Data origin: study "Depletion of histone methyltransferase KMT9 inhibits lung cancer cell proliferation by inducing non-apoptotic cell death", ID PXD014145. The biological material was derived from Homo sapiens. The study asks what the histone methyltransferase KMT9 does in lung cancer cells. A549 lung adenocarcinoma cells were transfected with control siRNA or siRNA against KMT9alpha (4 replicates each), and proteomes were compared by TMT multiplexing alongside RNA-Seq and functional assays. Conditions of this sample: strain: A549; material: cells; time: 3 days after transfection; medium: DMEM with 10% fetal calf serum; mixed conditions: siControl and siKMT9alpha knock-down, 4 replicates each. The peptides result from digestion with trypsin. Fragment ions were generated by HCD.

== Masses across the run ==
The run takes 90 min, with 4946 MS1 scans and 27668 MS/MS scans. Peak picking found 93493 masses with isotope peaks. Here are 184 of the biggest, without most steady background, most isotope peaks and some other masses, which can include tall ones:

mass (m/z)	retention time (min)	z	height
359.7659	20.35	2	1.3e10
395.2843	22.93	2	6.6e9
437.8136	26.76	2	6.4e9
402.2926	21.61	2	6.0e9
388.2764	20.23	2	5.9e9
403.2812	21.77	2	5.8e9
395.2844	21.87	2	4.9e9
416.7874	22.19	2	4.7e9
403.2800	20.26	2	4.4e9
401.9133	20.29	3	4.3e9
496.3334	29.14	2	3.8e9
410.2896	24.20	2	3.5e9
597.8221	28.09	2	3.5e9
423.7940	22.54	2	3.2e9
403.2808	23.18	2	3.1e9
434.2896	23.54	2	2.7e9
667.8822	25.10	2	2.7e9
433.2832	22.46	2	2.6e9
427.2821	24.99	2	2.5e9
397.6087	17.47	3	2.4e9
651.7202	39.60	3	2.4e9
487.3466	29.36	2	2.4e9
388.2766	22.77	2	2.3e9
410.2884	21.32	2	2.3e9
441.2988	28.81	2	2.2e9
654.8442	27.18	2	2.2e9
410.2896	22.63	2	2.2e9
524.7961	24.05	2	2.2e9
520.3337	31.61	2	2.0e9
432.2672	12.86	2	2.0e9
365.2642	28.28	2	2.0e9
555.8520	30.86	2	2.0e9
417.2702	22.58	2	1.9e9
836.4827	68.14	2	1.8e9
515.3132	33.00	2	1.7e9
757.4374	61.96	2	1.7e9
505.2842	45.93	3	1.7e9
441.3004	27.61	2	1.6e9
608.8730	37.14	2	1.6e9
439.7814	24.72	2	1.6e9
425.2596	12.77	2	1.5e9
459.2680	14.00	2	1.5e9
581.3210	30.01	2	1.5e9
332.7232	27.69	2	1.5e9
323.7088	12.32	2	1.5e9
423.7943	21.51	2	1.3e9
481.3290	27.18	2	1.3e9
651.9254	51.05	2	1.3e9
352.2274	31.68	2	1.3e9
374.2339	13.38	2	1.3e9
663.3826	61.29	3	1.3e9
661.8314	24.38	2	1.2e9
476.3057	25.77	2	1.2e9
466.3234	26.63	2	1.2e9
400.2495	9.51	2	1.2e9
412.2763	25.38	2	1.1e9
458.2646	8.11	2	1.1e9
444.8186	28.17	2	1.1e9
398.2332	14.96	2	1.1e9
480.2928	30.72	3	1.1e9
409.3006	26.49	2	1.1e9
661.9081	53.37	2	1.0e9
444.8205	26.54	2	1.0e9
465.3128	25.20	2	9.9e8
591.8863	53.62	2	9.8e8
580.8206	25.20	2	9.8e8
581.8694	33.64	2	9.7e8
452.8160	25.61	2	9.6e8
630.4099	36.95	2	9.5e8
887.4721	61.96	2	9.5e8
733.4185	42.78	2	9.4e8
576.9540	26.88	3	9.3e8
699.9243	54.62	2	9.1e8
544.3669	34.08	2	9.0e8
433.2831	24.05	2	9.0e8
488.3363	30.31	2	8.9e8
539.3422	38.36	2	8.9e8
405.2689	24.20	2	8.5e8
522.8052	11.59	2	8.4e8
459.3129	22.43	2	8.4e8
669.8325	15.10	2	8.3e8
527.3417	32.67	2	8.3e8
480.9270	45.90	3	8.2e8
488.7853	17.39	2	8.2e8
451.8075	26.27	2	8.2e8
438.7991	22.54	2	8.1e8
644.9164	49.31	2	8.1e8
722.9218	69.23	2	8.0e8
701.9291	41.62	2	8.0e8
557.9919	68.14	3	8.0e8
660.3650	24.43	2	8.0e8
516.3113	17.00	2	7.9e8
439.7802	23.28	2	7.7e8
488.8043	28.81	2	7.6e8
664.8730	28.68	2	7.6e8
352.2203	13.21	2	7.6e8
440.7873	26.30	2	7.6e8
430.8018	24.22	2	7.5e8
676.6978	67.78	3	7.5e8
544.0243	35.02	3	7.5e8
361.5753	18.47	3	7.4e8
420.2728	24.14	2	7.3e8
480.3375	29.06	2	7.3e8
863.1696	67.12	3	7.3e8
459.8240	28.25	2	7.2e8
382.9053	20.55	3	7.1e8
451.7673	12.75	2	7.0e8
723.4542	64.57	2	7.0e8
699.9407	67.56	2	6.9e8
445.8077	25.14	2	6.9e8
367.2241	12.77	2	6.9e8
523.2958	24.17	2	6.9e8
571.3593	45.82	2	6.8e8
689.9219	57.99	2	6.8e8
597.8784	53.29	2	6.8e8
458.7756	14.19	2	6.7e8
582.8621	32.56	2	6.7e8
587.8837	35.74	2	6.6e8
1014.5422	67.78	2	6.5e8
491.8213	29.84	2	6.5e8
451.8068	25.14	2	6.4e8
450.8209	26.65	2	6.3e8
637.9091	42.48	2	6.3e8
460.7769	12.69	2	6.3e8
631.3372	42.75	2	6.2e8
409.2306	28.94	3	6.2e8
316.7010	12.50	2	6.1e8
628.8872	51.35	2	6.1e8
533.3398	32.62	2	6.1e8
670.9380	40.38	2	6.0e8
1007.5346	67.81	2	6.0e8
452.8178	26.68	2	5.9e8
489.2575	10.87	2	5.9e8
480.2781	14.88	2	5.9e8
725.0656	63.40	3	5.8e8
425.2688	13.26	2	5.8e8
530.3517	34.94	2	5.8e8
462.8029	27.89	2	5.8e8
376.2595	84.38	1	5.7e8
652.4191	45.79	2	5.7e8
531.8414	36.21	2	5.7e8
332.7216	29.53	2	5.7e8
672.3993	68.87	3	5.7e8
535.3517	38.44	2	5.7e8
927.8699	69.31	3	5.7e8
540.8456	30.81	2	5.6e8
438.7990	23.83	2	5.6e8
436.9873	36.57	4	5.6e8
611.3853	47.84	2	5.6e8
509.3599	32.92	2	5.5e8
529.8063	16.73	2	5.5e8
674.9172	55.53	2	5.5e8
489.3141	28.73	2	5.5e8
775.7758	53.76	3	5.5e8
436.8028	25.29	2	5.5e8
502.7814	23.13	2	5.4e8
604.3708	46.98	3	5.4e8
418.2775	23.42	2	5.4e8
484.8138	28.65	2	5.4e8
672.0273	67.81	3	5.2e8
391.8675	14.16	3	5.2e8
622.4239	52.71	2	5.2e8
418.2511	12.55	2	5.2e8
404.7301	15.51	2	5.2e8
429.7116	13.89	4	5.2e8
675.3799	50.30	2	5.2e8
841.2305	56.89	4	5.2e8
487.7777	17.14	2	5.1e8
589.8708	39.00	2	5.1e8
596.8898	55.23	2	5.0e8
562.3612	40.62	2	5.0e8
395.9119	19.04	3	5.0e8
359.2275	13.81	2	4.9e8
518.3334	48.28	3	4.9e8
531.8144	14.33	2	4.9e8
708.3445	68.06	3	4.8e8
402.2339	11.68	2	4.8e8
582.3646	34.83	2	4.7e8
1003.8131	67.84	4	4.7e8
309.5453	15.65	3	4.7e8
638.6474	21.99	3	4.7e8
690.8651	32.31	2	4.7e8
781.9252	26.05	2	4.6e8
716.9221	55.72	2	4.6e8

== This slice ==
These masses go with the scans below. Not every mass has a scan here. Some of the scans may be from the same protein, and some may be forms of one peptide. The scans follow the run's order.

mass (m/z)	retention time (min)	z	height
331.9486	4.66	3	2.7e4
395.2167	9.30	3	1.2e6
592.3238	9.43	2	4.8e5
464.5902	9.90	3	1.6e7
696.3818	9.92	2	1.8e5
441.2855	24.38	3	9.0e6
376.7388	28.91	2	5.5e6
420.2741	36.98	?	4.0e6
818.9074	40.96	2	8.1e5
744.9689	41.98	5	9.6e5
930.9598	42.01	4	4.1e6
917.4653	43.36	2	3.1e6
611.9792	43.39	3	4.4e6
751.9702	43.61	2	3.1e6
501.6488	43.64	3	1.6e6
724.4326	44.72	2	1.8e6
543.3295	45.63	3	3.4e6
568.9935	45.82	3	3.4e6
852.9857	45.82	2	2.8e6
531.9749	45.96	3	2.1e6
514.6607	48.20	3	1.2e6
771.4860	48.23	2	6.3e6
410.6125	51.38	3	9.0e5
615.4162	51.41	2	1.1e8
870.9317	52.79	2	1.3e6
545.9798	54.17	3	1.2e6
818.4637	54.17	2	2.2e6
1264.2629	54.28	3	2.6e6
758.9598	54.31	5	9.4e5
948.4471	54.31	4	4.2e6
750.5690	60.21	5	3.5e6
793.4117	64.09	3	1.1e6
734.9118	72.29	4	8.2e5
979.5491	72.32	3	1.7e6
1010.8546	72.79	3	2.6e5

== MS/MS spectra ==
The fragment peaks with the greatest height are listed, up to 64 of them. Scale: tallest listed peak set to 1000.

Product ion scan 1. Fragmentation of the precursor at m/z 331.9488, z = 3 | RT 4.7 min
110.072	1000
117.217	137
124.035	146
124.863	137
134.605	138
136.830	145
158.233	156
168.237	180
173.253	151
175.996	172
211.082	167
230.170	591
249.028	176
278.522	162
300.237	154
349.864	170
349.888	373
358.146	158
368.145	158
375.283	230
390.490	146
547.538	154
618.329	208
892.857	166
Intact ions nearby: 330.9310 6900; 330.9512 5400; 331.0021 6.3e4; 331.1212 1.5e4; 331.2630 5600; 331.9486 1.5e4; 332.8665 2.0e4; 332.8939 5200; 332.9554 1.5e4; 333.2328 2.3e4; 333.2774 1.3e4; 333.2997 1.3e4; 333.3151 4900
Best match: no reliable match

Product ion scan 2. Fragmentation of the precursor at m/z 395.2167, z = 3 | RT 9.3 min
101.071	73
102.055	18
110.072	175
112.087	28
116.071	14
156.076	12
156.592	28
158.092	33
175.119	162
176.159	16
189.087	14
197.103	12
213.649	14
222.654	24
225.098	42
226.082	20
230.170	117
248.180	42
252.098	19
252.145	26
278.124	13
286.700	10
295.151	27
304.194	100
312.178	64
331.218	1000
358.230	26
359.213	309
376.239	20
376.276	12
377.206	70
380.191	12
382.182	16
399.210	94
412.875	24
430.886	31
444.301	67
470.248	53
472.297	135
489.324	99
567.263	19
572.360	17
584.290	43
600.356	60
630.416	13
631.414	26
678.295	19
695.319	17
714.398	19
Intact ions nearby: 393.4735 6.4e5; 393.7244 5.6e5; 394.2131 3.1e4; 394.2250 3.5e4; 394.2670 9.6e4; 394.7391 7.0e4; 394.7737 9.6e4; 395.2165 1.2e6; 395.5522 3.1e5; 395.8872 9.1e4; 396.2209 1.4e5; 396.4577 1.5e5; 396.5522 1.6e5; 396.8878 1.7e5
Best match: [TMT6plex]-EIQNASHR [0.99]
Source protein: Endoplasmic reticulum transmembrane helix translocase (ATP13A1, Q9HD20)
Assigned peaks: [(101.071, "immonium Q"), (102.055, "immonium E"), (110.072, "immonium H"), (112.087, "immonium R-NH3"), (156.592, "y2++"), (158.092, "y1-NH3"), (175.119, "y1"), (197.103, "int(SH-CO)"), (225.098, "int(SH)"), (230.170, "whole tag"), (295.151, "y2-NH3"), (312.178, "y2"), (331.218, "a1"), (359.213, "b1"), (382.182, "y3-NH3"), (399.210, "y3"), (444.301, "a2"), (470.248, "y4"), (472.297, "b2"), (567.263, "y5-NH3"), (572.360, "a3"), (584.290, "y5"), (600.356, "b3"), (695.319, "y6-NH3"), (714.398, "b4")]

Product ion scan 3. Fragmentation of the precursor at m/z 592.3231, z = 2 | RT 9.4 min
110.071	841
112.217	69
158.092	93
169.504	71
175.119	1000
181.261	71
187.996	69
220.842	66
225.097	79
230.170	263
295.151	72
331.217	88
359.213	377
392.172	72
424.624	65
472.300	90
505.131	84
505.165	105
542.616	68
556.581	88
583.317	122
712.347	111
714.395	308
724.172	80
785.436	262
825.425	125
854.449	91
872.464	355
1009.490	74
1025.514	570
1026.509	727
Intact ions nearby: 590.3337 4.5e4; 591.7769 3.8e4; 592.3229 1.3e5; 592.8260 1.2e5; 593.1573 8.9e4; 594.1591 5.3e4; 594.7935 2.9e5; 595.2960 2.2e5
The same neutral mass as scan 2, at another charge and at about the same time. The peaks in common include scan 2's b1, b2, b4 and y1.
Best match: [TMT6plex]-EIQNASHR [0.99]
Source protein: Endoplasmic reticulum transmembrane helix translocase (ATP13A1, Q9HD20)
Assigned peaks: [(110.071, "immonium H"), (158.092, "y1-NH3"), (175.119, "y1"), (225.097, "int(SH)"), (230.170, "whole tag"), (295.151, "y2-NH3"), (331.217, "a1"), (359.213, "b1"), (472.300, "b2"), (583.317, "precursor-H2O++"), (712.347, "y6"), (714.395, "b4"), (785.436, "b5"), (825.425, "y7"), (854.449, "b6-H2O"), (872.464, "b6")]

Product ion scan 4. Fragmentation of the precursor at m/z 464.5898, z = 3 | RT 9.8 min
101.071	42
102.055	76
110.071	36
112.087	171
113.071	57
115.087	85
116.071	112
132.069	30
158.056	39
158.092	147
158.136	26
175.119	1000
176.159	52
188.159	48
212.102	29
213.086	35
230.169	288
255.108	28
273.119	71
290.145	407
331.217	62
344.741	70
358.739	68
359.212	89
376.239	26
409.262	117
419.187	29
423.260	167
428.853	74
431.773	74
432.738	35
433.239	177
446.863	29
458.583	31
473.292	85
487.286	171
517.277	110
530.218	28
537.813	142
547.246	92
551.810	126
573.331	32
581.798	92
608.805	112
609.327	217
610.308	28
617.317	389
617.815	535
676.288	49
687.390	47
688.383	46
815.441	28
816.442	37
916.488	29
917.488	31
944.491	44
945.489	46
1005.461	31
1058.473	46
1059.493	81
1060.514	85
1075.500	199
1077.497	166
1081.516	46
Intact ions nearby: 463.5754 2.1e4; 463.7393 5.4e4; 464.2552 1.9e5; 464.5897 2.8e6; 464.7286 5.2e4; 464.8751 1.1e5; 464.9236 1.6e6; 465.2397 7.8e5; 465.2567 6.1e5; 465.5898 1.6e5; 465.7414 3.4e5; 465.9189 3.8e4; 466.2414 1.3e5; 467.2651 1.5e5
Best match: [TMT6plex]-EK[TMT6plex]EQEDR [0.99]
Source protein: Src substrate cortactin (CTTN, Q14247)
Assigned peaks: [(101.071, "immonium Q"), (102.055, "immonium E"), (112.087, "immonium R-NH3"), (158.092, "y1-NH3"), (175.119, "y1"), (230.169, "whole tag"), (273.119, "y2-NH3"), (290.145, "y2"), (331.217, "a1"), (358.739, "b2++"), (359.212, "b1"), (419.187, "y3"), (423.260, "b3++"), (458.583, "precursor-H2O+++"), (487.286, "b4++"), (517.277, "y6++"), (530.218, "y4-NH3"), (547.246, "y4"), (551.810, "b5++"), (609.327, "b6++"), (676.288, "y5")]

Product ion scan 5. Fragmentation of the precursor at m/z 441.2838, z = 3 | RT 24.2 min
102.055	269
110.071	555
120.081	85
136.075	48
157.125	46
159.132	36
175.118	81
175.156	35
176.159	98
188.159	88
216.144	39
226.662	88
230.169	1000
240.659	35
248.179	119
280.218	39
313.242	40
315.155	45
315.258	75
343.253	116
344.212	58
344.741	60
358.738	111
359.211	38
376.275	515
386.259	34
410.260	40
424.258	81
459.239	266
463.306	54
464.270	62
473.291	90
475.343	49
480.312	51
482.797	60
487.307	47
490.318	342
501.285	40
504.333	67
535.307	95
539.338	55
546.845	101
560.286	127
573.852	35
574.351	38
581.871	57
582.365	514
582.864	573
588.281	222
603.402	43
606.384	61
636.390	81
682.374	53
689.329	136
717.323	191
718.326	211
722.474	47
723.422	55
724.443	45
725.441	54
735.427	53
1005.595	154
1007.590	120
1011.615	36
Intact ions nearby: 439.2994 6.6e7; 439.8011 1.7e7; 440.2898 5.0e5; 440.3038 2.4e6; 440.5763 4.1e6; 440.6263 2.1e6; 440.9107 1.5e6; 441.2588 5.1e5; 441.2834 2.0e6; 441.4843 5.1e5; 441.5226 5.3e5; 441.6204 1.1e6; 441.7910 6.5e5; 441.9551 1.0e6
Best match: not identified

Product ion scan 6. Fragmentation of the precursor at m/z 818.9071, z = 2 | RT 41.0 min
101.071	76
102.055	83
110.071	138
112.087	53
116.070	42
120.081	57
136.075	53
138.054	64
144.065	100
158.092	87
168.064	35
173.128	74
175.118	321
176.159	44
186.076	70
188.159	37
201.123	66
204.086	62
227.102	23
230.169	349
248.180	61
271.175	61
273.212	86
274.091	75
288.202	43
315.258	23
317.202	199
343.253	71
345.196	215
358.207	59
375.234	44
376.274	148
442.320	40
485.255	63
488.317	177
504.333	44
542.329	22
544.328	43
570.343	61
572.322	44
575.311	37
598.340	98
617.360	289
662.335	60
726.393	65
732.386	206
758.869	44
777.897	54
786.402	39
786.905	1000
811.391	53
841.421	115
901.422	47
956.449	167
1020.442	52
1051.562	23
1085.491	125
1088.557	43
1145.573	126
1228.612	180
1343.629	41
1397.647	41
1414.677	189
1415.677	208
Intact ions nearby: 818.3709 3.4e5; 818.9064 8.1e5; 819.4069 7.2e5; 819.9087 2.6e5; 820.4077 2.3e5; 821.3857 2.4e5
Best match: [TMT6plex]-DM[Oxidation]GIQDDELSLR [0.99]
Source protein: Ubiquitin-like protein 7 (UBL7, Q96S82)
Assigned peaks: [(101.071, "immonium Q"), (102.055, "immonium E"), (112.087, "immonium R-NH3"), (158.092, "y1-NH3"), (175.118, "y1"), (230.169, "whole tag"), (271.175, "y2-NH3"), (288.202, "y2"), (317.202, "a1"), (345.196, "b1"), (358.207, "y3-NH3"), (375.234, "y3"), (485.255, "b3-CH4SO"), (488.317, "y4"), (598.340, "b4-CH4SO"), (617.360, "y5"), (662.335, "b4"), (726.393, "b5-CH4SO"), (732.386, "y6"), (786.905, "precursor-CH4SO++"), (841.421, "b6-CH4SO"), (956.449, "b7-CH4SO"), (1020.442, "b7"), (1085.491, "b8-CH4SO"), (1088.557, "y9"), (1145.573, "y10"), (1228.612, "y11-CH4SO")]

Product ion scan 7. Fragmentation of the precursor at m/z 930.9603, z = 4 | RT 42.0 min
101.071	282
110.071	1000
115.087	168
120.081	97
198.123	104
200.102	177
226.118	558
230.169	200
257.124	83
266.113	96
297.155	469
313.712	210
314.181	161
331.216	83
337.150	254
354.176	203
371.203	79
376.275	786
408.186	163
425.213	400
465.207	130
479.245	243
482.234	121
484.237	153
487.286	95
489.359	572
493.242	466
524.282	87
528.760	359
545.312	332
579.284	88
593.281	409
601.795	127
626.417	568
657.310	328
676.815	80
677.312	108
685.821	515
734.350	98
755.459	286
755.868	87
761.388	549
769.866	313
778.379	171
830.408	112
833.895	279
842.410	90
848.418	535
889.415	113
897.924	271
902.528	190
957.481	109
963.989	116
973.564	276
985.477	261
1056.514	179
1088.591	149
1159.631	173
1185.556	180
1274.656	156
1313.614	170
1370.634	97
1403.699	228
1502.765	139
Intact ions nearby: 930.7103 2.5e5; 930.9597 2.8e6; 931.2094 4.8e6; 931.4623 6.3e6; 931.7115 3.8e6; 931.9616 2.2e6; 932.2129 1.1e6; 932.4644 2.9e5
Best match: [TMT6plex]-TVDTDSHAEQGPAQQPQAQVEDADAFEHIK[TMT6plex] [0.99]
Source protein: Midasin (MDN1, Q9NU22)
Assigned peaks: [(101.071, "immonium Q"), (110.071, "immonium H"), (120.081, "immonium F"), (198.123, "int(QP-CO)"), (200.102, "int(AQ)"), (226.118, "int(QP)"), (230.169, "whole tag"), (257.124, "int(QQ)"), (297.155, "int(PAQ)"), (313.712, "y3++"), (331.216, "b1"), (354.176, "int(QQP)"), (376.275, "y1"), (425.213, "int(PAQQ)"), (482.234, "int(QQPQ)"), (484.237, "b7-H2O++"), (487.286, "y6++"), (489.359, "y2"), (493.242, "b7++"), (524.282, "int(PQAQV)"), (528.760, "b8++"), (545.312, "b3"), (593.281, "b9++"), (626.417, "y3"), (657.310, "b10++"), (676.815, "b11-H2O++"), (677.312, "b11-NH3++"), (685.821, "b11++"), (734.350, "b12++"), (755.459, "y4"), (761.388, "b5"), (769.866, "b13++"), (830.408, "b6-H2O"), (833.895, "b14++"), (848.418, "b6"), (889.415, "b15-NH3++"), (897.924, "b15++"), (902.528, "y5"), (957.481, "a7"), (963.989, "y15++"), (973.564, "y6"), (985.477, "b7"), (1056.514, "b8"), (1088.591, "y7"), (1159.631, "y8"), (1185.556, "b9"), (1274.656, "y9"), (1313.614, "b10"), (1370.634, "b11"), (1403.699, "y10"), (1502.765, "y11")]

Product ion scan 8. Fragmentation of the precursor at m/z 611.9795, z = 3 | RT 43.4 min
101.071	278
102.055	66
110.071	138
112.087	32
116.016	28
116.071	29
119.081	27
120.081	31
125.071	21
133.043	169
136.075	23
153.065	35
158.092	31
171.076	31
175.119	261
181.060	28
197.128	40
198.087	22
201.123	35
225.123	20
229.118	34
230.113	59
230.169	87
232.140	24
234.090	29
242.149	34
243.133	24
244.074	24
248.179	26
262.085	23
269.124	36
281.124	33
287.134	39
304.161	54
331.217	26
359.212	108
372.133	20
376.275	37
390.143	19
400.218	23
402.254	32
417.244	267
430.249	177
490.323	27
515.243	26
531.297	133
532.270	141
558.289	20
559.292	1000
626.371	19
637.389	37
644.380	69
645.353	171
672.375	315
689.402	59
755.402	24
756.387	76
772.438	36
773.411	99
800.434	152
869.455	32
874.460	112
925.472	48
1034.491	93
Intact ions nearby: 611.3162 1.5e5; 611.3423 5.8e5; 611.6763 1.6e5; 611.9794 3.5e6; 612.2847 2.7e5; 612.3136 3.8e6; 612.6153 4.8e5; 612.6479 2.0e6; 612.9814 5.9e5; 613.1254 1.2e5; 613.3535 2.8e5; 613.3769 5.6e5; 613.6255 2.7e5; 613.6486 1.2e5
Best match: [TMT6plex]-EAELQC[Carbamidomethyl]TQLDLER [0.99]
Source protein: Tripartite motif-containing protein 16 (TRIM16, O95361)
Assigned peaks: [(101.071, "immonium Q"), (102.055, "immonium E"), (112.087, "immonium R-NH3"), (133.043, "immonium C(cam)"), (158.092, "y1-NH3"), (175.119, "y1"), (201.123, "int(LD-CO)"), (225.123, "int(EL-H2O)"), (229.118, "int(LD)"), (230.113, "int(TQ)"), (230.169, "whole tag"), (234.090, "int(C[Carbamidomethyl]T-CO)"), (242.149, "int(LQ)"), (243.133, "int(EL)"), (244.074, "int(C[Carbamidomethyl]T-H2O)"), (262.085, "int(C[Carbamidomethyl]T)"), (287.134, "y2-NH3"), (304.161, "y2"), (331.217, "a1"), (359.212, "b1"), (372.133, "int(QC[Carbamidomethyl]T-H2O)"), (390.143, "int(QC[Carbamidomethyl]T)"), (400.218, "y3-NH3"), (402.254, "a2"), (417.244, "y3"), (430.249, "b2"), (515.243, "y4-NH3"), (531.297, "a3"), (532.270, "y4"), (559.292, "b3"), (644.380, "a4"), (645.353, "y5"), (672.375, "b4"), (755.402, "y6-H2O"), (756.387, "y6-NH3"), (772.438, "a5"), (773.411, "y6"), (800.434, "b5"), (874.460, "y7"), (1034.491, "y8")]

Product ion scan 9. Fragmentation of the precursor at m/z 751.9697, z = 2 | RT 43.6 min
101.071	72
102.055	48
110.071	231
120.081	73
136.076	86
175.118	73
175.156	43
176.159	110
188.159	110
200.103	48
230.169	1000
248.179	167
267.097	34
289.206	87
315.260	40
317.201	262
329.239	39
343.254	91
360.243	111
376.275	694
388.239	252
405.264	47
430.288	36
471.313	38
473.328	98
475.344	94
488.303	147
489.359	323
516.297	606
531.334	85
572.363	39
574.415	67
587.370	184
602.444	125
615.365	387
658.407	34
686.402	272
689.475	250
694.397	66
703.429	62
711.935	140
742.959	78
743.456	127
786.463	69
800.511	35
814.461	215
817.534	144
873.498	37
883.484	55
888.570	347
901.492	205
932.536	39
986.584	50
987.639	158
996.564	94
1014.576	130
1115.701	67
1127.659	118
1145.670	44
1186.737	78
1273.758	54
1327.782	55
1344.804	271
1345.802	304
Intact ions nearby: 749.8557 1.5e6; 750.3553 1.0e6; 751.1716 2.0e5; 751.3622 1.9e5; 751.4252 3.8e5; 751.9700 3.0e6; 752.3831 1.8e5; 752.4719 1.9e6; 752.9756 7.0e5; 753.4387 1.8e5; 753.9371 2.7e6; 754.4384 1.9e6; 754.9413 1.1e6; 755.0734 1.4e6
Best match: [TMT6plex]-SAQVAQSLLK[TMT6plex] [0.99]
Source protein: Midasin (MDN1, Q9NU22)
Assigned peaks: [(101.071, "immonium Q"), (200.103, "int(AQ)"), (230.169, "whole tag"), (289.206, "a1"), (317.201, "b1"), (360.243, "a2"), (376.275, "y1"), (388.239, "b2"), (488.303, "a3"), (489.359, "y2"), (516.297, "b3"), (587.370, "a4"), (602.444, "y3"), (615.365, "b4"), (658.407, "a5"), (686.402, "b5"), (689.475, "y4"), (742.959, "precursor-H2O++"), (743.456, "precursor-NH3++"), (786.463, "a6"), (800.511, "y5-NH3"), (814.461, "b6"), (817.534, "y5"), (873.498, "a7"), (883.484, "b7-H2O"), (888.570, "y6"), (901.492, "b7"), (986.584, "a8"), (987.639, "y7"), (996.564, "b8-H2O"), (1014.576, "b8"), (1115.701, "y8"), (1127.659, "b9"), (1186.737, "y9")]

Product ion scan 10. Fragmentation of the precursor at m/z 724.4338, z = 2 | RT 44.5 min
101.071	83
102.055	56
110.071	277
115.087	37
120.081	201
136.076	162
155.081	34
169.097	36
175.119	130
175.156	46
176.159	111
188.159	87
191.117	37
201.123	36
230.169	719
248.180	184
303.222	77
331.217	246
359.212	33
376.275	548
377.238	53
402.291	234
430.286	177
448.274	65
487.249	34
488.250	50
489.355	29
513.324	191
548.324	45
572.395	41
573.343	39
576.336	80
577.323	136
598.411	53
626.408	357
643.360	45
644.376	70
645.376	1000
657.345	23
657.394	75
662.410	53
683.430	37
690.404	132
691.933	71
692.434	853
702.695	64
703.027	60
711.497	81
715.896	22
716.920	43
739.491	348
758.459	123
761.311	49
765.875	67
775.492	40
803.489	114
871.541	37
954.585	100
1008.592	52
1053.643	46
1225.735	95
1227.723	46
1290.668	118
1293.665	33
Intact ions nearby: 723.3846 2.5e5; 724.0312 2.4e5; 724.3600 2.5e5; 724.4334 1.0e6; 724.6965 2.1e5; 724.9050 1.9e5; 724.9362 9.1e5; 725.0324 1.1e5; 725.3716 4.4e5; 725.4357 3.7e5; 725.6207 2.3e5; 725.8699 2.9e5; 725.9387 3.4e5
Best match: [TMT6plex]-TVM[Oxidation]LIPGDK[TMT6plex] [0.99]
Source protein: BRCA2 and CDKN1A-interacting protein (BCCIP, Q9P287)
Assigned peaks: [(230.169, "whole tag"), (303.222, "a1"), (331.217, "b1"), (376.275, "y1"), (402.291, "a2"), (430.286, "b2"), (513.324, "b3-CH4SO"), (548.324, "y3"), (577.323, "b3"), (626.408, "b4-CH4SO"), (645.376, "y4"), (662.410, "a4"), (690.404, "b4"), (692.434, "precursor-CH4SO++"), (739.491, "b5-CH4SO"), (758.459, "y5"), (775.492, "a5"), (803.489, "b5"), (871.541, "y6"), (954.585, "y7-CH4SO"), (1008.592, "b8-CH4SO"), (1053.643, "y8-CH4SO")]

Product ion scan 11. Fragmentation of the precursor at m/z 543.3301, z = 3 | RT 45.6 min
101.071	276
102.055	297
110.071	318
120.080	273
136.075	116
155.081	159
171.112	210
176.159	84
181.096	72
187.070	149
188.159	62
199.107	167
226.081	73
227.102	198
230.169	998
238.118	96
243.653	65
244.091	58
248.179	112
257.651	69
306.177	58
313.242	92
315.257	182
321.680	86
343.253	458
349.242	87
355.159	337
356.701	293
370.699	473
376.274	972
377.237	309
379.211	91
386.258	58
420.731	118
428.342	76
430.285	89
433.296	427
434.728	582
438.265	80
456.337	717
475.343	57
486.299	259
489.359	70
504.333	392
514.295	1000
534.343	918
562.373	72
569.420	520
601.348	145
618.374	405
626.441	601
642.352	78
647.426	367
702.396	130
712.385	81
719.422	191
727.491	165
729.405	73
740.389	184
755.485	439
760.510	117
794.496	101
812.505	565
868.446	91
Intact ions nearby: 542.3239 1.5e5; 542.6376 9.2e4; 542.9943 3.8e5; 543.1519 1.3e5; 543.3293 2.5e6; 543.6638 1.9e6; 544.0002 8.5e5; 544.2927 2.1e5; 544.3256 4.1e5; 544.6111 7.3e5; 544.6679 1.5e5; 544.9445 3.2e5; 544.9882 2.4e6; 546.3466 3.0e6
Best match: [TMT6plex]-ILLGEGPTNQK[TMT6plex] [0.99]
Source protein: Zinc finger HIT domain-containing protein 2 (ZNHIT2, Q9UHR6)
Assigned peaks: [(101.071, "immonium Q"), (102.055, "immonium E"), (226.081, "int(GEG-H2O)"), (230.169, "whole tag"), (244.091, "int(GEG)"), (315.257, "a1"), (343.253, "b1"), (376.274, "y1"), (428.342, "a2"), (456.337, "b2"), (504.333, "y2"), (569.420, "b3"), (601.348, "y3-NH3"), (618.374, "y3"), (626.441, "b4"), (702.396, "y4-NH3"), (719.422, "y4"), (727.491, "a5"), (755.485, "b5"), (794.496, "b6-H2O"), (812.505, "b6")]

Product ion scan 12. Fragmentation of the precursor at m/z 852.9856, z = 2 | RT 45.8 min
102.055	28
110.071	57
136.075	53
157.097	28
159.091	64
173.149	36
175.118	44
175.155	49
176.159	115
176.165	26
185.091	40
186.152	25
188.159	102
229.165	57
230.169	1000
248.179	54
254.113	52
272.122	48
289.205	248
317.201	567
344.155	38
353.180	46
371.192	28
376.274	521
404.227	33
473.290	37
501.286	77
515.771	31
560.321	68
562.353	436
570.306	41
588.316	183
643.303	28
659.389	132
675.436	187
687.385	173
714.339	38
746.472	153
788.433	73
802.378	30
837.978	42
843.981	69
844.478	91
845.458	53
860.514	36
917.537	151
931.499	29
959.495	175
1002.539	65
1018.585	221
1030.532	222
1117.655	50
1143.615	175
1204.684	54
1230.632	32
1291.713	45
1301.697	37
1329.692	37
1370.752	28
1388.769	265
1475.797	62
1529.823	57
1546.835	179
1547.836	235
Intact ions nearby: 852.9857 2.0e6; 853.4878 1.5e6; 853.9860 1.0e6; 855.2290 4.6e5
Best match: [TMT6plex]-SPSSVTGNALWK[TMT6plex] [0.99]
Source protein: Telomeric repeat-binding factor 2-interacting protein 1 (TERF2IP, Q9NYB0)
Assigned peaks: [(157.097, "int(PS-CO)"), (159.091, "immonium W"), (185.091, "int(PS)"), (230.169, "whole tag"), (254.113, "int(PSS-H2O)"), (272.122, "int(PSS)"), (289.205, "a1"), (317.201, "b1"), (344.155, "int(TGNA)"), (371.192, "int(PSSV)"), (376.274, "y1"), (473.290, "a3"), (501.286, "b3"), (560.321, "a4"), (562.353, "y2"), (570.306, "b4-H2O"), (588.316, "b4"), (659.389, "a5"), (675.436, "y3"), (687.385, "b5"), (746.472, "y4"), (788.433, "b6"), (843.981, "precursor-H2O++"), (844.478, "precursor-NH3++"), (845.458, "b7"), (860.514, "y5"), (917.537, "y6"), (931.499, "a8"), (959.495, "b8"), (1002.539, "a9"), (1018.585, "y7"), (1030.532, "b9"), (1117.655, "y8"), (1143.615, "b10"), (1204.684, "y9"), (1291.713, "y10"), (1301.697, "a11"), (1329.692, "b11"), (1370.752, "y11-H2O"), (1388.769, "y11")]

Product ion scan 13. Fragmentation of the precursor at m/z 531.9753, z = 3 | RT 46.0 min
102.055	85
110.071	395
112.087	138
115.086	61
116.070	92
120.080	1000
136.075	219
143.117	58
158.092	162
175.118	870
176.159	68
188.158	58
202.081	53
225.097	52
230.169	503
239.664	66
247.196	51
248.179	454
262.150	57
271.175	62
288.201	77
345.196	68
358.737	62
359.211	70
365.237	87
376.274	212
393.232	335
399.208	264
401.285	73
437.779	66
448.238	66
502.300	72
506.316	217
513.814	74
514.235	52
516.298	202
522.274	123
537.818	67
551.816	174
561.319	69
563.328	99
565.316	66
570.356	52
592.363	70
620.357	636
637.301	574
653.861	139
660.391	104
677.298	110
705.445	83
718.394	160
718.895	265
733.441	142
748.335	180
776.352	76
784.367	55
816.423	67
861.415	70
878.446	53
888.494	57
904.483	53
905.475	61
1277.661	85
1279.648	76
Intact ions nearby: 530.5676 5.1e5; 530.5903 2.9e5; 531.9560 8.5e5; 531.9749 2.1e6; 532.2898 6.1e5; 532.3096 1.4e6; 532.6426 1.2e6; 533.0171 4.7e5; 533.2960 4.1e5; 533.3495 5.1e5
Best match: [TMT6plex]-EK[TMT6plex]WEAFGLR [0.99]
Source protein: Midasin (MDN1, Q9NU22)
Assigned peaks: [(102.055, "immonium E"), (112.087, "immonium R-NH3"), (120.080, "immonium F"), (158.092, "y1-NH3"), (175.118, "y1"), (230.169, "whole tag"), (271.175, "y2-NH3"), (288.201, "y2"), (358.737, "b2++"), (359.211, "b1"), (516.298, "b4++"), (551.816, "b5++"), (563.328, "y5"), (653.861, "b7++"), (861.415, "y7-NH3"), (878.446, "y7")]

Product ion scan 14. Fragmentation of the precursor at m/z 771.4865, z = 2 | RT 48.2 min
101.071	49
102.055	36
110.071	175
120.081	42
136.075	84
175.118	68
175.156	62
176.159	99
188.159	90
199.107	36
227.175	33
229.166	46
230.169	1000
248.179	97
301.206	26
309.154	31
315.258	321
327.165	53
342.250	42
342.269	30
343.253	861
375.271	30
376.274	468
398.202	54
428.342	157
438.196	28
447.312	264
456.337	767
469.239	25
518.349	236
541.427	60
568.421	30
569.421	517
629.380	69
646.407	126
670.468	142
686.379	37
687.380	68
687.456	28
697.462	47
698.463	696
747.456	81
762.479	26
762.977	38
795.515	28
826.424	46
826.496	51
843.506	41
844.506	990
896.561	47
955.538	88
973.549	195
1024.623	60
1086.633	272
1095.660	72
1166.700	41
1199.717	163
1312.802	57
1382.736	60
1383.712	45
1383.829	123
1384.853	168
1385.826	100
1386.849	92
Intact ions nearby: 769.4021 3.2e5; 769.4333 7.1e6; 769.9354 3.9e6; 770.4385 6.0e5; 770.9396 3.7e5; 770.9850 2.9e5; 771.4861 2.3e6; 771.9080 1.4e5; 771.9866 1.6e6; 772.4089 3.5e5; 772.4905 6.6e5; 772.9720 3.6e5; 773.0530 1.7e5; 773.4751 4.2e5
Best match: [TMT6plex]-LILEPTQAAK[TMT6plex] [0.99]
Source protein: Midasin (MDN1, Q9NU22)
Assigned peaks: [(101.071, "immonium Q"), (102.055, "immonium E"), (199.107, "int(PT)"), (227.175, "int(IL)"), (230.169, "whole tag"), (309.154, "int(PTQ-H2O)"), (315.258, "a1"), (327.165, "int(PTQ)"), (343.253, "b1"), (376.274, "y1"), (398.202, "int(PTQA)"), (428.342, "a2"), (447.312, "y2"), (456.337, "b2"), (469.239, "int(PTQAA)"), (518.349, "y3"), (541.427, "a3"), (569.421, "b3"), (629.380, "y4-NH3"), (646.407, "y4"), (670.468, "a4"), (698.463, "b4"), (747.456, "y5"), (762.479, "precursor-H2O++"), (762.977, "precursor-NH3++"), (795.515, "b5"), (826.496, "y6-H2O"), (844.506, "y6"), (896.561, "b6"), (955.538, "y7-H2O"), (973.549, "y7"), (1024.623, "b7"), (1086.633, "y8"), (1095.660, "b8"), (1166.700, "b9"), (1199.717, "y9")]

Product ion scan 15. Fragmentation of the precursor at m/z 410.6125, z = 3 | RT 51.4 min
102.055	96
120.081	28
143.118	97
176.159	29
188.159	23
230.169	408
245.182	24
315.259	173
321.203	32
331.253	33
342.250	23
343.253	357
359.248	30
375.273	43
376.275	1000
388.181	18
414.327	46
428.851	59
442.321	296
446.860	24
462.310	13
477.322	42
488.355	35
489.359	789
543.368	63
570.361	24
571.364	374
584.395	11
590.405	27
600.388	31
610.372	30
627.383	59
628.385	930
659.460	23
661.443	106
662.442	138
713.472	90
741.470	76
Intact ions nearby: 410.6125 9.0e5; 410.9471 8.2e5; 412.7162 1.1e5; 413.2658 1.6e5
Best match: [TMT6plex]-IVEGILK[TMT6plex] [0.99]
Source protein: Elongin-B (ELOB, Q15370)
Assigned peaks: [(102.055, "immonium E"), (230.169, "whole tag"), (245.182, "y2++"), (315.259, "a1"), (343.253, "b1"), (359.248, "y1-NH3"), (376.275, "y1"), (414.327, "a2"), (442.321, "b2"), (489.359, "y2"), (543.368, "a3"), (571.364, "b3"), (600.388, "a4"), (610.372, "b4-H2O"), (628.385, "b4"), (659.460, "y4"), (713.472, "a5"), (741.470, "b5")]

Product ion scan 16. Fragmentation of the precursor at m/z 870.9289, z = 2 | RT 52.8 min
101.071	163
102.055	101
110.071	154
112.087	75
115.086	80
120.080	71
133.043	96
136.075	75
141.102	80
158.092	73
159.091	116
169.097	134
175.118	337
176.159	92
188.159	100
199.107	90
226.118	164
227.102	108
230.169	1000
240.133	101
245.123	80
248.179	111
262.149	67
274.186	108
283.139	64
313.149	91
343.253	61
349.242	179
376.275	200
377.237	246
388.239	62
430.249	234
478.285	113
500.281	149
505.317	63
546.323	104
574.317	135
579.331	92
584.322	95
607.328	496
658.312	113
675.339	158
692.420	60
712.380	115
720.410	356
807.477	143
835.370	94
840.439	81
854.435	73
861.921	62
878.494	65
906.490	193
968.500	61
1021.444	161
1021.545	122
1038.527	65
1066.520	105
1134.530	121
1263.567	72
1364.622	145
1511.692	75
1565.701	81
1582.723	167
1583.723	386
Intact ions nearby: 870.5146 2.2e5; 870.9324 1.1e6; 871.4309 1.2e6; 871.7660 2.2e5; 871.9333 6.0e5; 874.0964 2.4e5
Best match: [TMT6plex]-FTEIWC[Carbamidomethyl]PQSTSR [0.99]
Source protein: Midasin (MDN1, Q9NU22)
Assigned peaks: [(101.071, "immonium Q"), (102.055, "immonium E"), (112.087, "immonium R-NH3"), (120.080, "immonium F"), (133.043, "immonium C(cam)"), (158.092, "y1-NH3"), (159.091, "immonium W"), (175.118, "y1"), (230.169, "whole tag"), (245.123, "y2-NH3"), (262.149, "y2"), (313.149, "int(PQS)"), (349.242, "a1"), (377.237, "b1"), (478.285, "b2"), (579.331, "a3"), (607.328, "b3"), (658.312, "y6-NH3"), (675.339, "y6"), (692.420, "a4"), (720.410, "b4"), (835.370, "y7"), (861.921, "precursor-H2O++"), (878.494, "a5"), (906.490, "b5"), (1021.444, "y8"), (1038.527, "a6"), (1066.520, "b6"), (1134.530, "y9"), (1263.567, "y10"), (1364.622, "y11")]

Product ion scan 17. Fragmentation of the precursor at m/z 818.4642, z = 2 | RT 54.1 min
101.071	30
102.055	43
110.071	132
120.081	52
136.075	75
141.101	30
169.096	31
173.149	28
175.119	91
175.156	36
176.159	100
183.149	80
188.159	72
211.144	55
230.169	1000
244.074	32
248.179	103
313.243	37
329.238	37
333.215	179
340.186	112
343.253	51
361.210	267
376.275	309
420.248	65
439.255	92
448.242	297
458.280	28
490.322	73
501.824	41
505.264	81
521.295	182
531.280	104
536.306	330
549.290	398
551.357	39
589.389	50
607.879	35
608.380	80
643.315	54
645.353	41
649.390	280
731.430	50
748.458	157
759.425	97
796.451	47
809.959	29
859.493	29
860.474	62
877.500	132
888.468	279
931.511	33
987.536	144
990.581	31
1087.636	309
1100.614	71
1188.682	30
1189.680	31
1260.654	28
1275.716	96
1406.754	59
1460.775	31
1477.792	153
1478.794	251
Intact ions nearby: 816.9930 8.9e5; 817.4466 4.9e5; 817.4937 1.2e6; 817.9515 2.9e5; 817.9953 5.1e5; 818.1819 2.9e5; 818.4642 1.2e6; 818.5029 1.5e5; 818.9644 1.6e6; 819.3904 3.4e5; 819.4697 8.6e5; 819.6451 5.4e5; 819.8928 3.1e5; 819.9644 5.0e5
Best match: [TMT6plex]-MSTPIEVLC[Carbamidomethyl]K[TMT6plex] [0.99]
Source protein: Casein kinase I isoform delta (CSNK1D, P48730) (or a close relative)
Assigned peaks: [(102.055, "immonium E"), (183.149, "int(PI-CO)"), (211.144, "int(PI)"), (230.169, "whole tag"), (333.215, "a1"), (340.186, "int(PIE)"), (361.210, "b1"), (376.275, "y1"), (420.248, "a2"), (439.255, "y5++"), (448.242, "b2"), (521.295, "a3"), (531.280, "b3-H2O"), (536.306, "y2"), (549.290, "b3"), (649.390, "y3"), (731.430, "y4-NH3"), (748.458, "y4"), (759.425, "b5"), (859.493, "y5-H2O"), (860.474, "y5-NH3"), (877.500, "y5"), (888.468, "b6"), (987.536, "b7"), (990.581, "y6"), (1087.636, "y7"), (1100.614, "b8"), (1188.682, "y8"), (1189.680, "y8 iso1"), (1260.654, "b9"), (1275.716, "y9")]

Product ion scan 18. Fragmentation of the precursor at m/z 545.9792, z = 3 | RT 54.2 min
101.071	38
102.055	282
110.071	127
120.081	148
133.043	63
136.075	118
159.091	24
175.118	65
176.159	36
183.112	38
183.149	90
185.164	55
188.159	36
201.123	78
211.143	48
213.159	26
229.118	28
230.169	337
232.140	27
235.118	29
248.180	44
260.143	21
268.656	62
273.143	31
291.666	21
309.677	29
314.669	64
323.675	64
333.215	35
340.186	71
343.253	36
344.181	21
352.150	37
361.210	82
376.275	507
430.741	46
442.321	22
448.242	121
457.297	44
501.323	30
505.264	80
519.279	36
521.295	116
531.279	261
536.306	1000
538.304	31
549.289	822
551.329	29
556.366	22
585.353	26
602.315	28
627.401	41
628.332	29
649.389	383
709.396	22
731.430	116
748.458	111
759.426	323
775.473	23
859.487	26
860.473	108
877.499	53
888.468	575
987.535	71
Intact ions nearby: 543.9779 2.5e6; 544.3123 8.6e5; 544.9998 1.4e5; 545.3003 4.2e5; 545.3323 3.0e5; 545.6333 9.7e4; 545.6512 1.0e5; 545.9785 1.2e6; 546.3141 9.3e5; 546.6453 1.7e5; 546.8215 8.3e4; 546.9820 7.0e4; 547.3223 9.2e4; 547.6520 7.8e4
The same neutral mass as scan 17, at another charge and at about the same time. Shared peaks include that scan's b5, b6, b7, y1, y2, y3, y4 and y5.
Best match: [TMT6plex]-MSTPIEVLC[Carbamidomethyl]K[TMT6plex] [0.99]
Source protein: Casein kinase I isoform delta (CSNK1D, P48730) (or a close relative)
Assigned peaks: [(102.055, "immonium E"), (133.043, "immonium C(cam)"), (183.149, "int(PI-CO)"), (185.164, "int(VL-CO)"), (201.123, "int(EV-CO)"), (211.143, "int(PI)"), (213.159, "int(VL)"), (229.118, "int(EV)"), (230.169, "whole tag"), (260.143, "y2-NH3++"), (268.656, "y2++"), (333.215, "a1"), (340.186, "int(PIE)"), (361.210, "b1"), (376.275, "y1"), (430.741, "y5-NH3++"), (448.242, "b2"), (519.279, "y2-NH3"), (521.295, "a3"), (531.279, "b3-H2O"), (536.306, "y2"), (549.289, "b3"), (628.332, "b4-H2O"), (649.389, "y3"), (731.430, "y4-NH3"), (748.458, "y4"), (759.426, "b5"), (859.487, "y5-H2O"), (860.473, "y5-NH3"), (877.499, "y5"), (888.468, "b6"), (987.535, "b7")]

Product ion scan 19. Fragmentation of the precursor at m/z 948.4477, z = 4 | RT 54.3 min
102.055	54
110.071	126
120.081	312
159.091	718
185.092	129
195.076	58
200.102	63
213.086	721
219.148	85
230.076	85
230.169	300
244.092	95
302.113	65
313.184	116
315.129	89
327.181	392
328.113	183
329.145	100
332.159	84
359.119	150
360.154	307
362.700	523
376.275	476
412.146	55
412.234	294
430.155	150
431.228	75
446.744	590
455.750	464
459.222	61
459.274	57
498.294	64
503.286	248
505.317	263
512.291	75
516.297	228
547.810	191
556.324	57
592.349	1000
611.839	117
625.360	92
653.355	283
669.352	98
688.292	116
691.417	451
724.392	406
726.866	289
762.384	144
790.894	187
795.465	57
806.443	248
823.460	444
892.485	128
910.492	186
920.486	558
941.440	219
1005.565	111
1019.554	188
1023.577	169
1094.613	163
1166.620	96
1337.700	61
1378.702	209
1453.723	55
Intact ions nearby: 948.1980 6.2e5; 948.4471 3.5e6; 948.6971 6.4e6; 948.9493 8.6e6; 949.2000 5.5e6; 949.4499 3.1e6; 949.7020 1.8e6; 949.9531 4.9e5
Best match: [TMT6plex]-ASAGHAVSIAQDDAGADDWETDPDFVNDVSEK[TMT6plex] [0.99]
Source protein: Src substrate cortactin (CTTN, Q14247)
Assigned peaks: [(102.055, "immonium E"), (110.071, "immonium H"), (120.081, "immonium F"), (159.091, "immonium W"), (185.092, "int(DP-CO)"), (200.102, "int(AQ)"), (213.086, "int(DP)"), (230.076, "int(ND)"), (230.169, "whole tag"), (244.092, "int(QD)"), (302.113, "int(DW)"), (313.184, "int(IAQ)"), (315.129, "int(AQD)"), (327.181, "b5++"), (328.113, "int(DPD)"), (329.145, "int(VND)"), (359.119, "int(QDD)"), (360.154, "int(PDF)"), (362.700, "b6++"), (376.275, "y1"), (412.234, "b7++"), (430.155, "int(AQDD)"), (446.744, "b8-H2O++"), (455.750, "b8++"), (459.222, "int(PDFV)"), (459.274, "b3"), (503.286, "b9-H2O++"), (505.317, "y2"), (512.291, "b9++"), (516.297, "b4"), (547.810, "b10++"), (592.349, "y3"), (611.839, "b11++"), (625.360, "a5"), (653.355, "b5"), (669.352, "b12++"), (688.292, "int(PDFVND)"), (691.417, "y4"), (724.392, "b6"), (726.866, "b13++"), (762.384, "b14++"), (790.894, "b15++"), (795.465, "a7"), (806.443, "y5"), (823.460, "b7"), (892.485, "b8-H2O"), (910.492, "b8"), (920.486, "y6"), (941.440, "b18++"), (1005.565, "b9-H2O"), (1019.554, "y7"), (1023.577, "b9"), (1094.613, "b10"), (1166.620, "y8"), (1337.700, "b12"), (1378.702, "y10")]

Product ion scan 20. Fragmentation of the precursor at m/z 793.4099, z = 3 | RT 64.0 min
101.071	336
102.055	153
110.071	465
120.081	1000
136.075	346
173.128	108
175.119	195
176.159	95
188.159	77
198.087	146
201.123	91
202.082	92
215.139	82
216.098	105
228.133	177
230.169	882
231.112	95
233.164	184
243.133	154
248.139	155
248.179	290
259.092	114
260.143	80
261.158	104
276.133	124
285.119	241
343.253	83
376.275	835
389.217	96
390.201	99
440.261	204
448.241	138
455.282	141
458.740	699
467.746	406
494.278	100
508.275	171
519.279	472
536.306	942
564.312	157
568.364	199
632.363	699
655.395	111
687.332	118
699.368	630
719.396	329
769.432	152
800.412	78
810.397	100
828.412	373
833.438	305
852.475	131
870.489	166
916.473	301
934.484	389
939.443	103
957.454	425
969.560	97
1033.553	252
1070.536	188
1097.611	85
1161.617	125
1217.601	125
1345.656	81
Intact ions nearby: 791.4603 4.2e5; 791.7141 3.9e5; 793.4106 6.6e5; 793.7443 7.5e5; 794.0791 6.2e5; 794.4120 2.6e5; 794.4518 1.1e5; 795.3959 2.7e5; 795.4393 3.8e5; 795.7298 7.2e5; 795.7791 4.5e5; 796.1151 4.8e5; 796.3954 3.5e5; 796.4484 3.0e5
Best match: [TMT6plex]-M[Oxidation]AAISNTVQFLEEYC[Carbamidomethyl]K[TMT6plex] [0.99]
Source protein: Tripartite motif-containing protein 16 (TRIM16, O95361) (or a close relative)
Assigned peaks: [(101.071, "immonium Q"), (102.055, "immonium E"), (120.081, "immonium F"), (136.075, "immonium Y"), (173.128, "int(IS-CO)"), (198.087, "int(NT-H2O)"), (201.123, "int(IS)"), (202.082, "int(SN)"), (215.139, "int(LE-CO)"), (216.098, "int(NT)"), (228.133, "int(VQ)"), (230.169, "whole tag"), (233.164, "int(FL-CO)"), (243.133, "int(LE)"), (248.139, "int(QF-CO)"), (259.092, "int(EE)"), (260.143, "y2-NH3++"), (261.158, "int(FL)"), (276.133, "int(QF)"), (376.275, "y1"), (389.217, "int(QFL)"), (390.201, "int(FLE)"), (448.241, "b2"), (455.282, "b3-CH4SO"), (519.279, "b3"), (536.306, "y2"), (568.364, "b4-CH4SO"), (632.363, "b4"), (655.395, "b5-CH4SO"), (699.368, "y3"), (719.396, "b5"), (810.397, "y4-H2O"), (828.412, "y4"), (833.438, "b6"), (870.489, "b7-CH4SO"), (916.473, "b7-H2O"), (934.484, "b7"), (939.443, "y5-H2O"), (957.454, "y5"), (969.560, "b8-CH4SO"), (1033.553, "b8"), (1070.536, "y6"), (1097.611, "b9-CH4SO"), (1161.617, "b9"), (1217.601, "y7"), (1345.656, "y8")]

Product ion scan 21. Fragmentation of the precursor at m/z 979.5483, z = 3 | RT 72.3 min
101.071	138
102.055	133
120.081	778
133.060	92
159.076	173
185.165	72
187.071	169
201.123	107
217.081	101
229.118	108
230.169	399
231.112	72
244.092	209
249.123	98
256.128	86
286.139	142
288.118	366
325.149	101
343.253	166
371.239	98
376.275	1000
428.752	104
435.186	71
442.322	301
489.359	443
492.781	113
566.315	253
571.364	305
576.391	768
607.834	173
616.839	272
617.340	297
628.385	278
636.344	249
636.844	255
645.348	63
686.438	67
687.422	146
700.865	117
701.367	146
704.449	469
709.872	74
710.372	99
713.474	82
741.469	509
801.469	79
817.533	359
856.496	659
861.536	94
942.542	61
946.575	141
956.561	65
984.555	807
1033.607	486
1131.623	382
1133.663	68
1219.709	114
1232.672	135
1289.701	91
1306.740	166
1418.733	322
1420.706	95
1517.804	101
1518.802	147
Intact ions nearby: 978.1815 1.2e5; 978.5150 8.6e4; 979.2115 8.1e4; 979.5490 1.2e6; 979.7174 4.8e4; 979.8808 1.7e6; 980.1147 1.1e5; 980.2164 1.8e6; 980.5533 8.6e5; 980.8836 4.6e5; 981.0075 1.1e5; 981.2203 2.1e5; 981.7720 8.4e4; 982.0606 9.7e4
Best match: [TMT6plex]-LVEGLDQFTGEVISSVSELQSLK[TMT6plex] [0.99]
Source protein: Midasin (MDN1, Q9NU22)
Assigned peaks: [(101.071, "immonium Q"), (102.055, "immonium E"), (120.081, "immonium F"), (159.076, "int(TG)"), (187.071, "int(EG)"), (201.123, "int(IS)"), (217.081, "int(SE)"), (229.118, "int(VE)"), (230.169, "whole tag"), (231.112, "int(FT-H2O)"), (244.092, "int(DQ)"), (249.123, "int(FT)"), (286.139, "int(VEG)"), (288.118, "int(TGE)"), (343.253, "b1"), (376.275, "y1"), (435.186, "int(FTGE)"), (442.322, "b2"), (489.359, "y2"), (571.364, "b3"), (576.391, "y3"), (628.385, "b4"), (686.438, "y4-H2O"), (687.422, "y4-NH3"), (704.449, "y4"), (713.474, "a5"), (741.469, "b5"), (817.533, "y5"), (856.496, "b6"), (946.575, "y6"), (956.561, "a7"), (984.555, "b7"), (1033.607, "y7"), (1131.623, "b8"), (1219.709, "y9"), (1232.672, "b9"), (1289.701, "b10"), (1306.740, "y10"), (1418.733, "b11"), (1517.804, "b12"), (1518.802, "b12 iso1")]

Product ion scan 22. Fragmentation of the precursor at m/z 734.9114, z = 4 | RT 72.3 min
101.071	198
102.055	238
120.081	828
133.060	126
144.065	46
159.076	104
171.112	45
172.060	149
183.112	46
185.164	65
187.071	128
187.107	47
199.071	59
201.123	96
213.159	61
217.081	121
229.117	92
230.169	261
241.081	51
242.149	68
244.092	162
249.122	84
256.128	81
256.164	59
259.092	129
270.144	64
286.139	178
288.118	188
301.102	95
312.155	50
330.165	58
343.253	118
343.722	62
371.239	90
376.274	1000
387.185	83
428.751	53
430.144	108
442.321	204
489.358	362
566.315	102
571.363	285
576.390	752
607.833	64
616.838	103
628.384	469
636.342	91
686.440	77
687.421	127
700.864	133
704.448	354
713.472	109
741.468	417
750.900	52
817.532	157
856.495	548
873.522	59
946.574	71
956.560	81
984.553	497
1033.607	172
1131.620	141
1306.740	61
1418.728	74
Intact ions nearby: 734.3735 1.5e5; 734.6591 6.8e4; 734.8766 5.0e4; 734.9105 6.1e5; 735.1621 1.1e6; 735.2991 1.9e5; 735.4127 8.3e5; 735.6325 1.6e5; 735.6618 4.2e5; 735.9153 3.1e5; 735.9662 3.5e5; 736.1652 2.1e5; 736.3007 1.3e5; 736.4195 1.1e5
Same neutral mass as scan 21, in a different charge state and at about the same time. Recurring here: scan 21's y1, y2, y3, y4, y5, y6, y7 and y10.
Best match: [TMT6plex]-LVEGLDQFTGEVISSVSELQSLK[TMT6plex] [0.99]
Source protein: Midasin (MDN1, Q9NU22)
Assigned peaks: [(101.071, "immonium Q"), (102.055, "immonium E"), (120.081, "immonium F"), (159.076, "int(TG)"), (171.112, "int(GL)"), (183.112, "int(IS-H2O)"), (185.164, "int(VI-CO)"), (187.071, "int(EG)"), (187.107, "int(SV)"), (199.071, "int(SE-H2O)"), (201.123, "int(IS)"), (213.159, "int(VI)"), (217.081, "int(SE)"), (229.117, "int(VE)"), (230.169, "whole tag"), (242.149, "int(LQ)"), (244.092, "int(DQ)"), (249.122, "int(FT)"), (286.139, "int(VEG)"), (288.118, "int(TGE)"), (312.155, "int(SEL-H2O)"), (330.165, "int(SEL)"), (343.253, "b1"), (343.722, "y4-H2O++"), (376.274, "y1"), (387.185, "int(TGEV)"), (442.321, "b2"), (489.358, "y2"), (571.363, "b3"), (576.390, "y3"), (628.384, "b4"), (686.440, "y4-H2O"), (687.421, "y4-NH3"), (704.448, "y4"), (713.472, "a5"), (741.468, "b5"), (817.532, "y5"), (856.495, "b6"), (946.574, "y6"), (956.560, "a7"), (984.553, "b7"), (1033.607, "y7"), (1131.620, "b8"), (1306.740, "y10"), (1418.728, "b11")]

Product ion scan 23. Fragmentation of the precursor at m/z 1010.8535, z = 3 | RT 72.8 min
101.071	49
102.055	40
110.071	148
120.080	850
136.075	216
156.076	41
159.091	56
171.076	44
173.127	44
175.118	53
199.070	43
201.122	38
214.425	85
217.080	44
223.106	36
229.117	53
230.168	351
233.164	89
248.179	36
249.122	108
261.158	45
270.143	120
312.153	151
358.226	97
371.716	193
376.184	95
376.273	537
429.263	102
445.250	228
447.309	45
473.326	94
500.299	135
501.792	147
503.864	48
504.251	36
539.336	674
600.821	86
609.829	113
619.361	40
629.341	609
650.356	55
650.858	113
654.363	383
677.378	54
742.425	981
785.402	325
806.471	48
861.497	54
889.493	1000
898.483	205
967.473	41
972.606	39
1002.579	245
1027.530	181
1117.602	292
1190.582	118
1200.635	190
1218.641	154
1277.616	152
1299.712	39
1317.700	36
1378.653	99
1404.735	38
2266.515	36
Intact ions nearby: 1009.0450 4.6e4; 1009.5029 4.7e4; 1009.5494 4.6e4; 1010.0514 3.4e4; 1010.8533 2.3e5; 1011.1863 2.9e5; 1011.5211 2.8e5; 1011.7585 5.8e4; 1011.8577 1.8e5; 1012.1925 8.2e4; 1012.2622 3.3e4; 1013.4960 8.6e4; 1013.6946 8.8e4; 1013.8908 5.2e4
Best match: [TMT6plex]-QAAELFLDTVSTFTSYELMDYK[TMT6plex] [0.99]
Source protein: 26S proteasome non-ATPase regulatory subunit 6 (PSMD6, Q15008)
Assigned peaks: [(101.071, "immonium Q"), (102.055, "immonium E"), (120.080, "immonium F"), (136.075, "immonium Y"), (173.127, "int(TV-CO)"), (199.070, "int(DT-H2O)"), (201.122, "int(TV)"), (217.080, "int(DT)"), (229.117, "int(LD)"), (230.168, "whole tag"), (233.164, "int(LF-CO)"), (249.122, "int(TF)"), (261.158, "int(LF)"), (358.226, "b1"), (376.184, "int(FLD)"), (376.273, "y1"), (429.263, "b2"), (500.299, "b3"), (539.336, "y2"), (629.341, "b4"), (654.363, "y3"), (742.425, "b5"), (785.402, "y4"), (861.497, "a6"), (889.493, "b6"), (898.483, "y5"), (1002.579, "b7"), (1027.530, "y6"), (1117.602, "b8"), (1190.582, "y7"), (1200.635, "b9-H2O"), (1218.641, "b9"), (1277.616, "y8"), (1299.712, "b10-H2O"), (1404.735, "b11")]

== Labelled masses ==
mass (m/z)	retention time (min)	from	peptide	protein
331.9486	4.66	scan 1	no label	-
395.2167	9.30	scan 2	[TMT6plex]-EIQNASHR	ATP13A1
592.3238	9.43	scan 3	[TMT6plex]-EIQNASHR	ATP13A1
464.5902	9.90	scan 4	[TMT6plex]-EK[TMT6plex]EQEDR	CTTN
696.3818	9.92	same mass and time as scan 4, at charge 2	[TMT6plex]-EK[TMT6plex]EQEDR	CTTN
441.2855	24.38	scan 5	no label	-
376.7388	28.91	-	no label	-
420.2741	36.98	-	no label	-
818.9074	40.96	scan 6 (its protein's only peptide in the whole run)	[TMT6plex]-DM[Oxidation]GIQDDELSLR	UBL7 (rests on one peptide)
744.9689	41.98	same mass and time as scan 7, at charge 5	[TMT6plex]-TVDTDSHAEQGPAQQPQAQVEDADAFEHIK[TMT6plex]	MDN1
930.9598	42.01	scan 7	[TMT6plex]-TVDTDSHAEQGPAQQPQAQVEDADAFEHIK[TMT6plex]	MDN1
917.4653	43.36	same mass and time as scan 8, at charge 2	[TMT6plex]-EAELQC[Carbamidomethyl]TQLDLER	TRIM16
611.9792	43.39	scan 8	[TMT6plex]-EAELQC[Carbamidomethyl]TQLDLER	TRIM16
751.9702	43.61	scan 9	[TMT6plex]-SAQVAQSLLK[TMT6plex]	MDN1
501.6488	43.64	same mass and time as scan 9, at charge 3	[TMT6plex]-SAQVAQSLLK[TMT6plex]	MDN1
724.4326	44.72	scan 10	[TMT6plex]-TVM[Oxidation]LIPGDK[TMT6plex]	BCCIP
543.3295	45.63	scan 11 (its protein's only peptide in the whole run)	[TMT6plex]-ILLGEGPTNQK[TMT6plex]	ZNHIT2 (rests on one peptide)
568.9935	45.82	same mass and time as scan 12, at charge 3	[TMT6plex]-SPSSVTGNALWK[TMT6plex]	TERF2IP
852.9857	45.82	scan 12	[TMT6plex]-SPSSVTGNALWK[TMT6plex]	TERF2IP
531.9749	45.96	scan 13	[TMT6plex]-EK[TMT6plex]WEAFGLR	MDN1
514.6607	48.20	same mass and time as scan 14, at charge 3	[TMT6plex]-LILEPTQAAK[TMT6plex]	MDN1
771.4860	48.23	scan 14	[TMT6plex]-LILEPTQAAK[TMT6plex]	MDN1
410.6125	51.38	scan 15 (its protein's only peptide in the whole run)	[TMT6plex]-IVEGILK[TMT6plex]	ELOB (rests on one peptide)
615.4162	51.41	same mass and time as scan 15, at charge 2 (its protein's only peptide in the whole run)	[TMT6plex]-IVEGILK[TMT6plex]	ELOB (rests on one peptide)
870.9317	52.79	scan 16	[TMT6plex]-FTEIWC[Carbamidomethyl]PQSTSR	MDN1
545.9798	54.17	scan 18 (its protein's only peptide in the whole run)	[TMT6plex]-MSTPIEVLC[Carbamidomethyl]K[TMT6plex]	CSNK1D (or a close relative) (rests on one peptide)
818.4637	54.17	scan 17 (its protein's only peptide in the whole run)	[TMT6plex]-MSTPIEVLC[Carbamidomethyl]K[TMT6plex]	CSNK1D (or a close relative) (rests on one peptide)
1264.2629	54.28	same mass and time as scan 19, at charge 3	[TMT6plex]-ASAGHAVSIAQDDAGADDWETDPDFVNDVSEK[TMT6plex]	CTTN
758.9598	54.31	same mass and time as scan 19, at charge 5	[TMT6plex]-ASAGHAVSIAQDDAGADDWETDPDFVNDVSEK[TMT6plex]	CTTN
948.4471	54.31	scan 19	[TMT6plex]-ASAGHAVSIAQDDAGADDWETDPDFVNDVSEK[TMT6plex]	CTTN
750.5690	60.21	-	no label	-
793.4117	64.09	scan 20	[TMT6plex]-M[Oxidation]AAISNTVQFLEEYC[Carbamidomethyl]K[TMT6plex]	TRIM16 (or a close relative)
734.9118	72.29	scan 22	[TMT6plex]-LVEGLDQFTGEVISSVSELQSLK[TMT6plex]	MDN1
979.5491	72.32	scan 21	[TMT6plex]-LVEGLDQFTGEVISSVSELQSLK[TMT6plex]	MDN1
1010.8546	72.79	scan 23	[TMT6plex]-QAAELFLDTVSTFTSYELMDYK[TMT6plex]	PSMD6

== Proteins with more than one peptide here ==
- Scans 4 and 19: 2 peptides of Src substrate cortactin (CTTN, Q14247). These scans cover residues 4-35 and 360-366 of its 550 residues.
- Scans 7, 9, 13, 14, 16, 21 and 22: 6 peptides of Midasin (MDN1, Q9NU22). These scans cover residues 791-799, 1540-1551, 3361-3370, 4080-4102, 5123-5152 and 5333-5342 of its 5596 residues.
- Scans 8 and 20: 2 peptides of Tripartite motif-containing protein 16 (TRIM16, O95361). These scans cover residues 173-185 and 272-287 of its 564 residues. 1 of the peptides could also come from a close relative.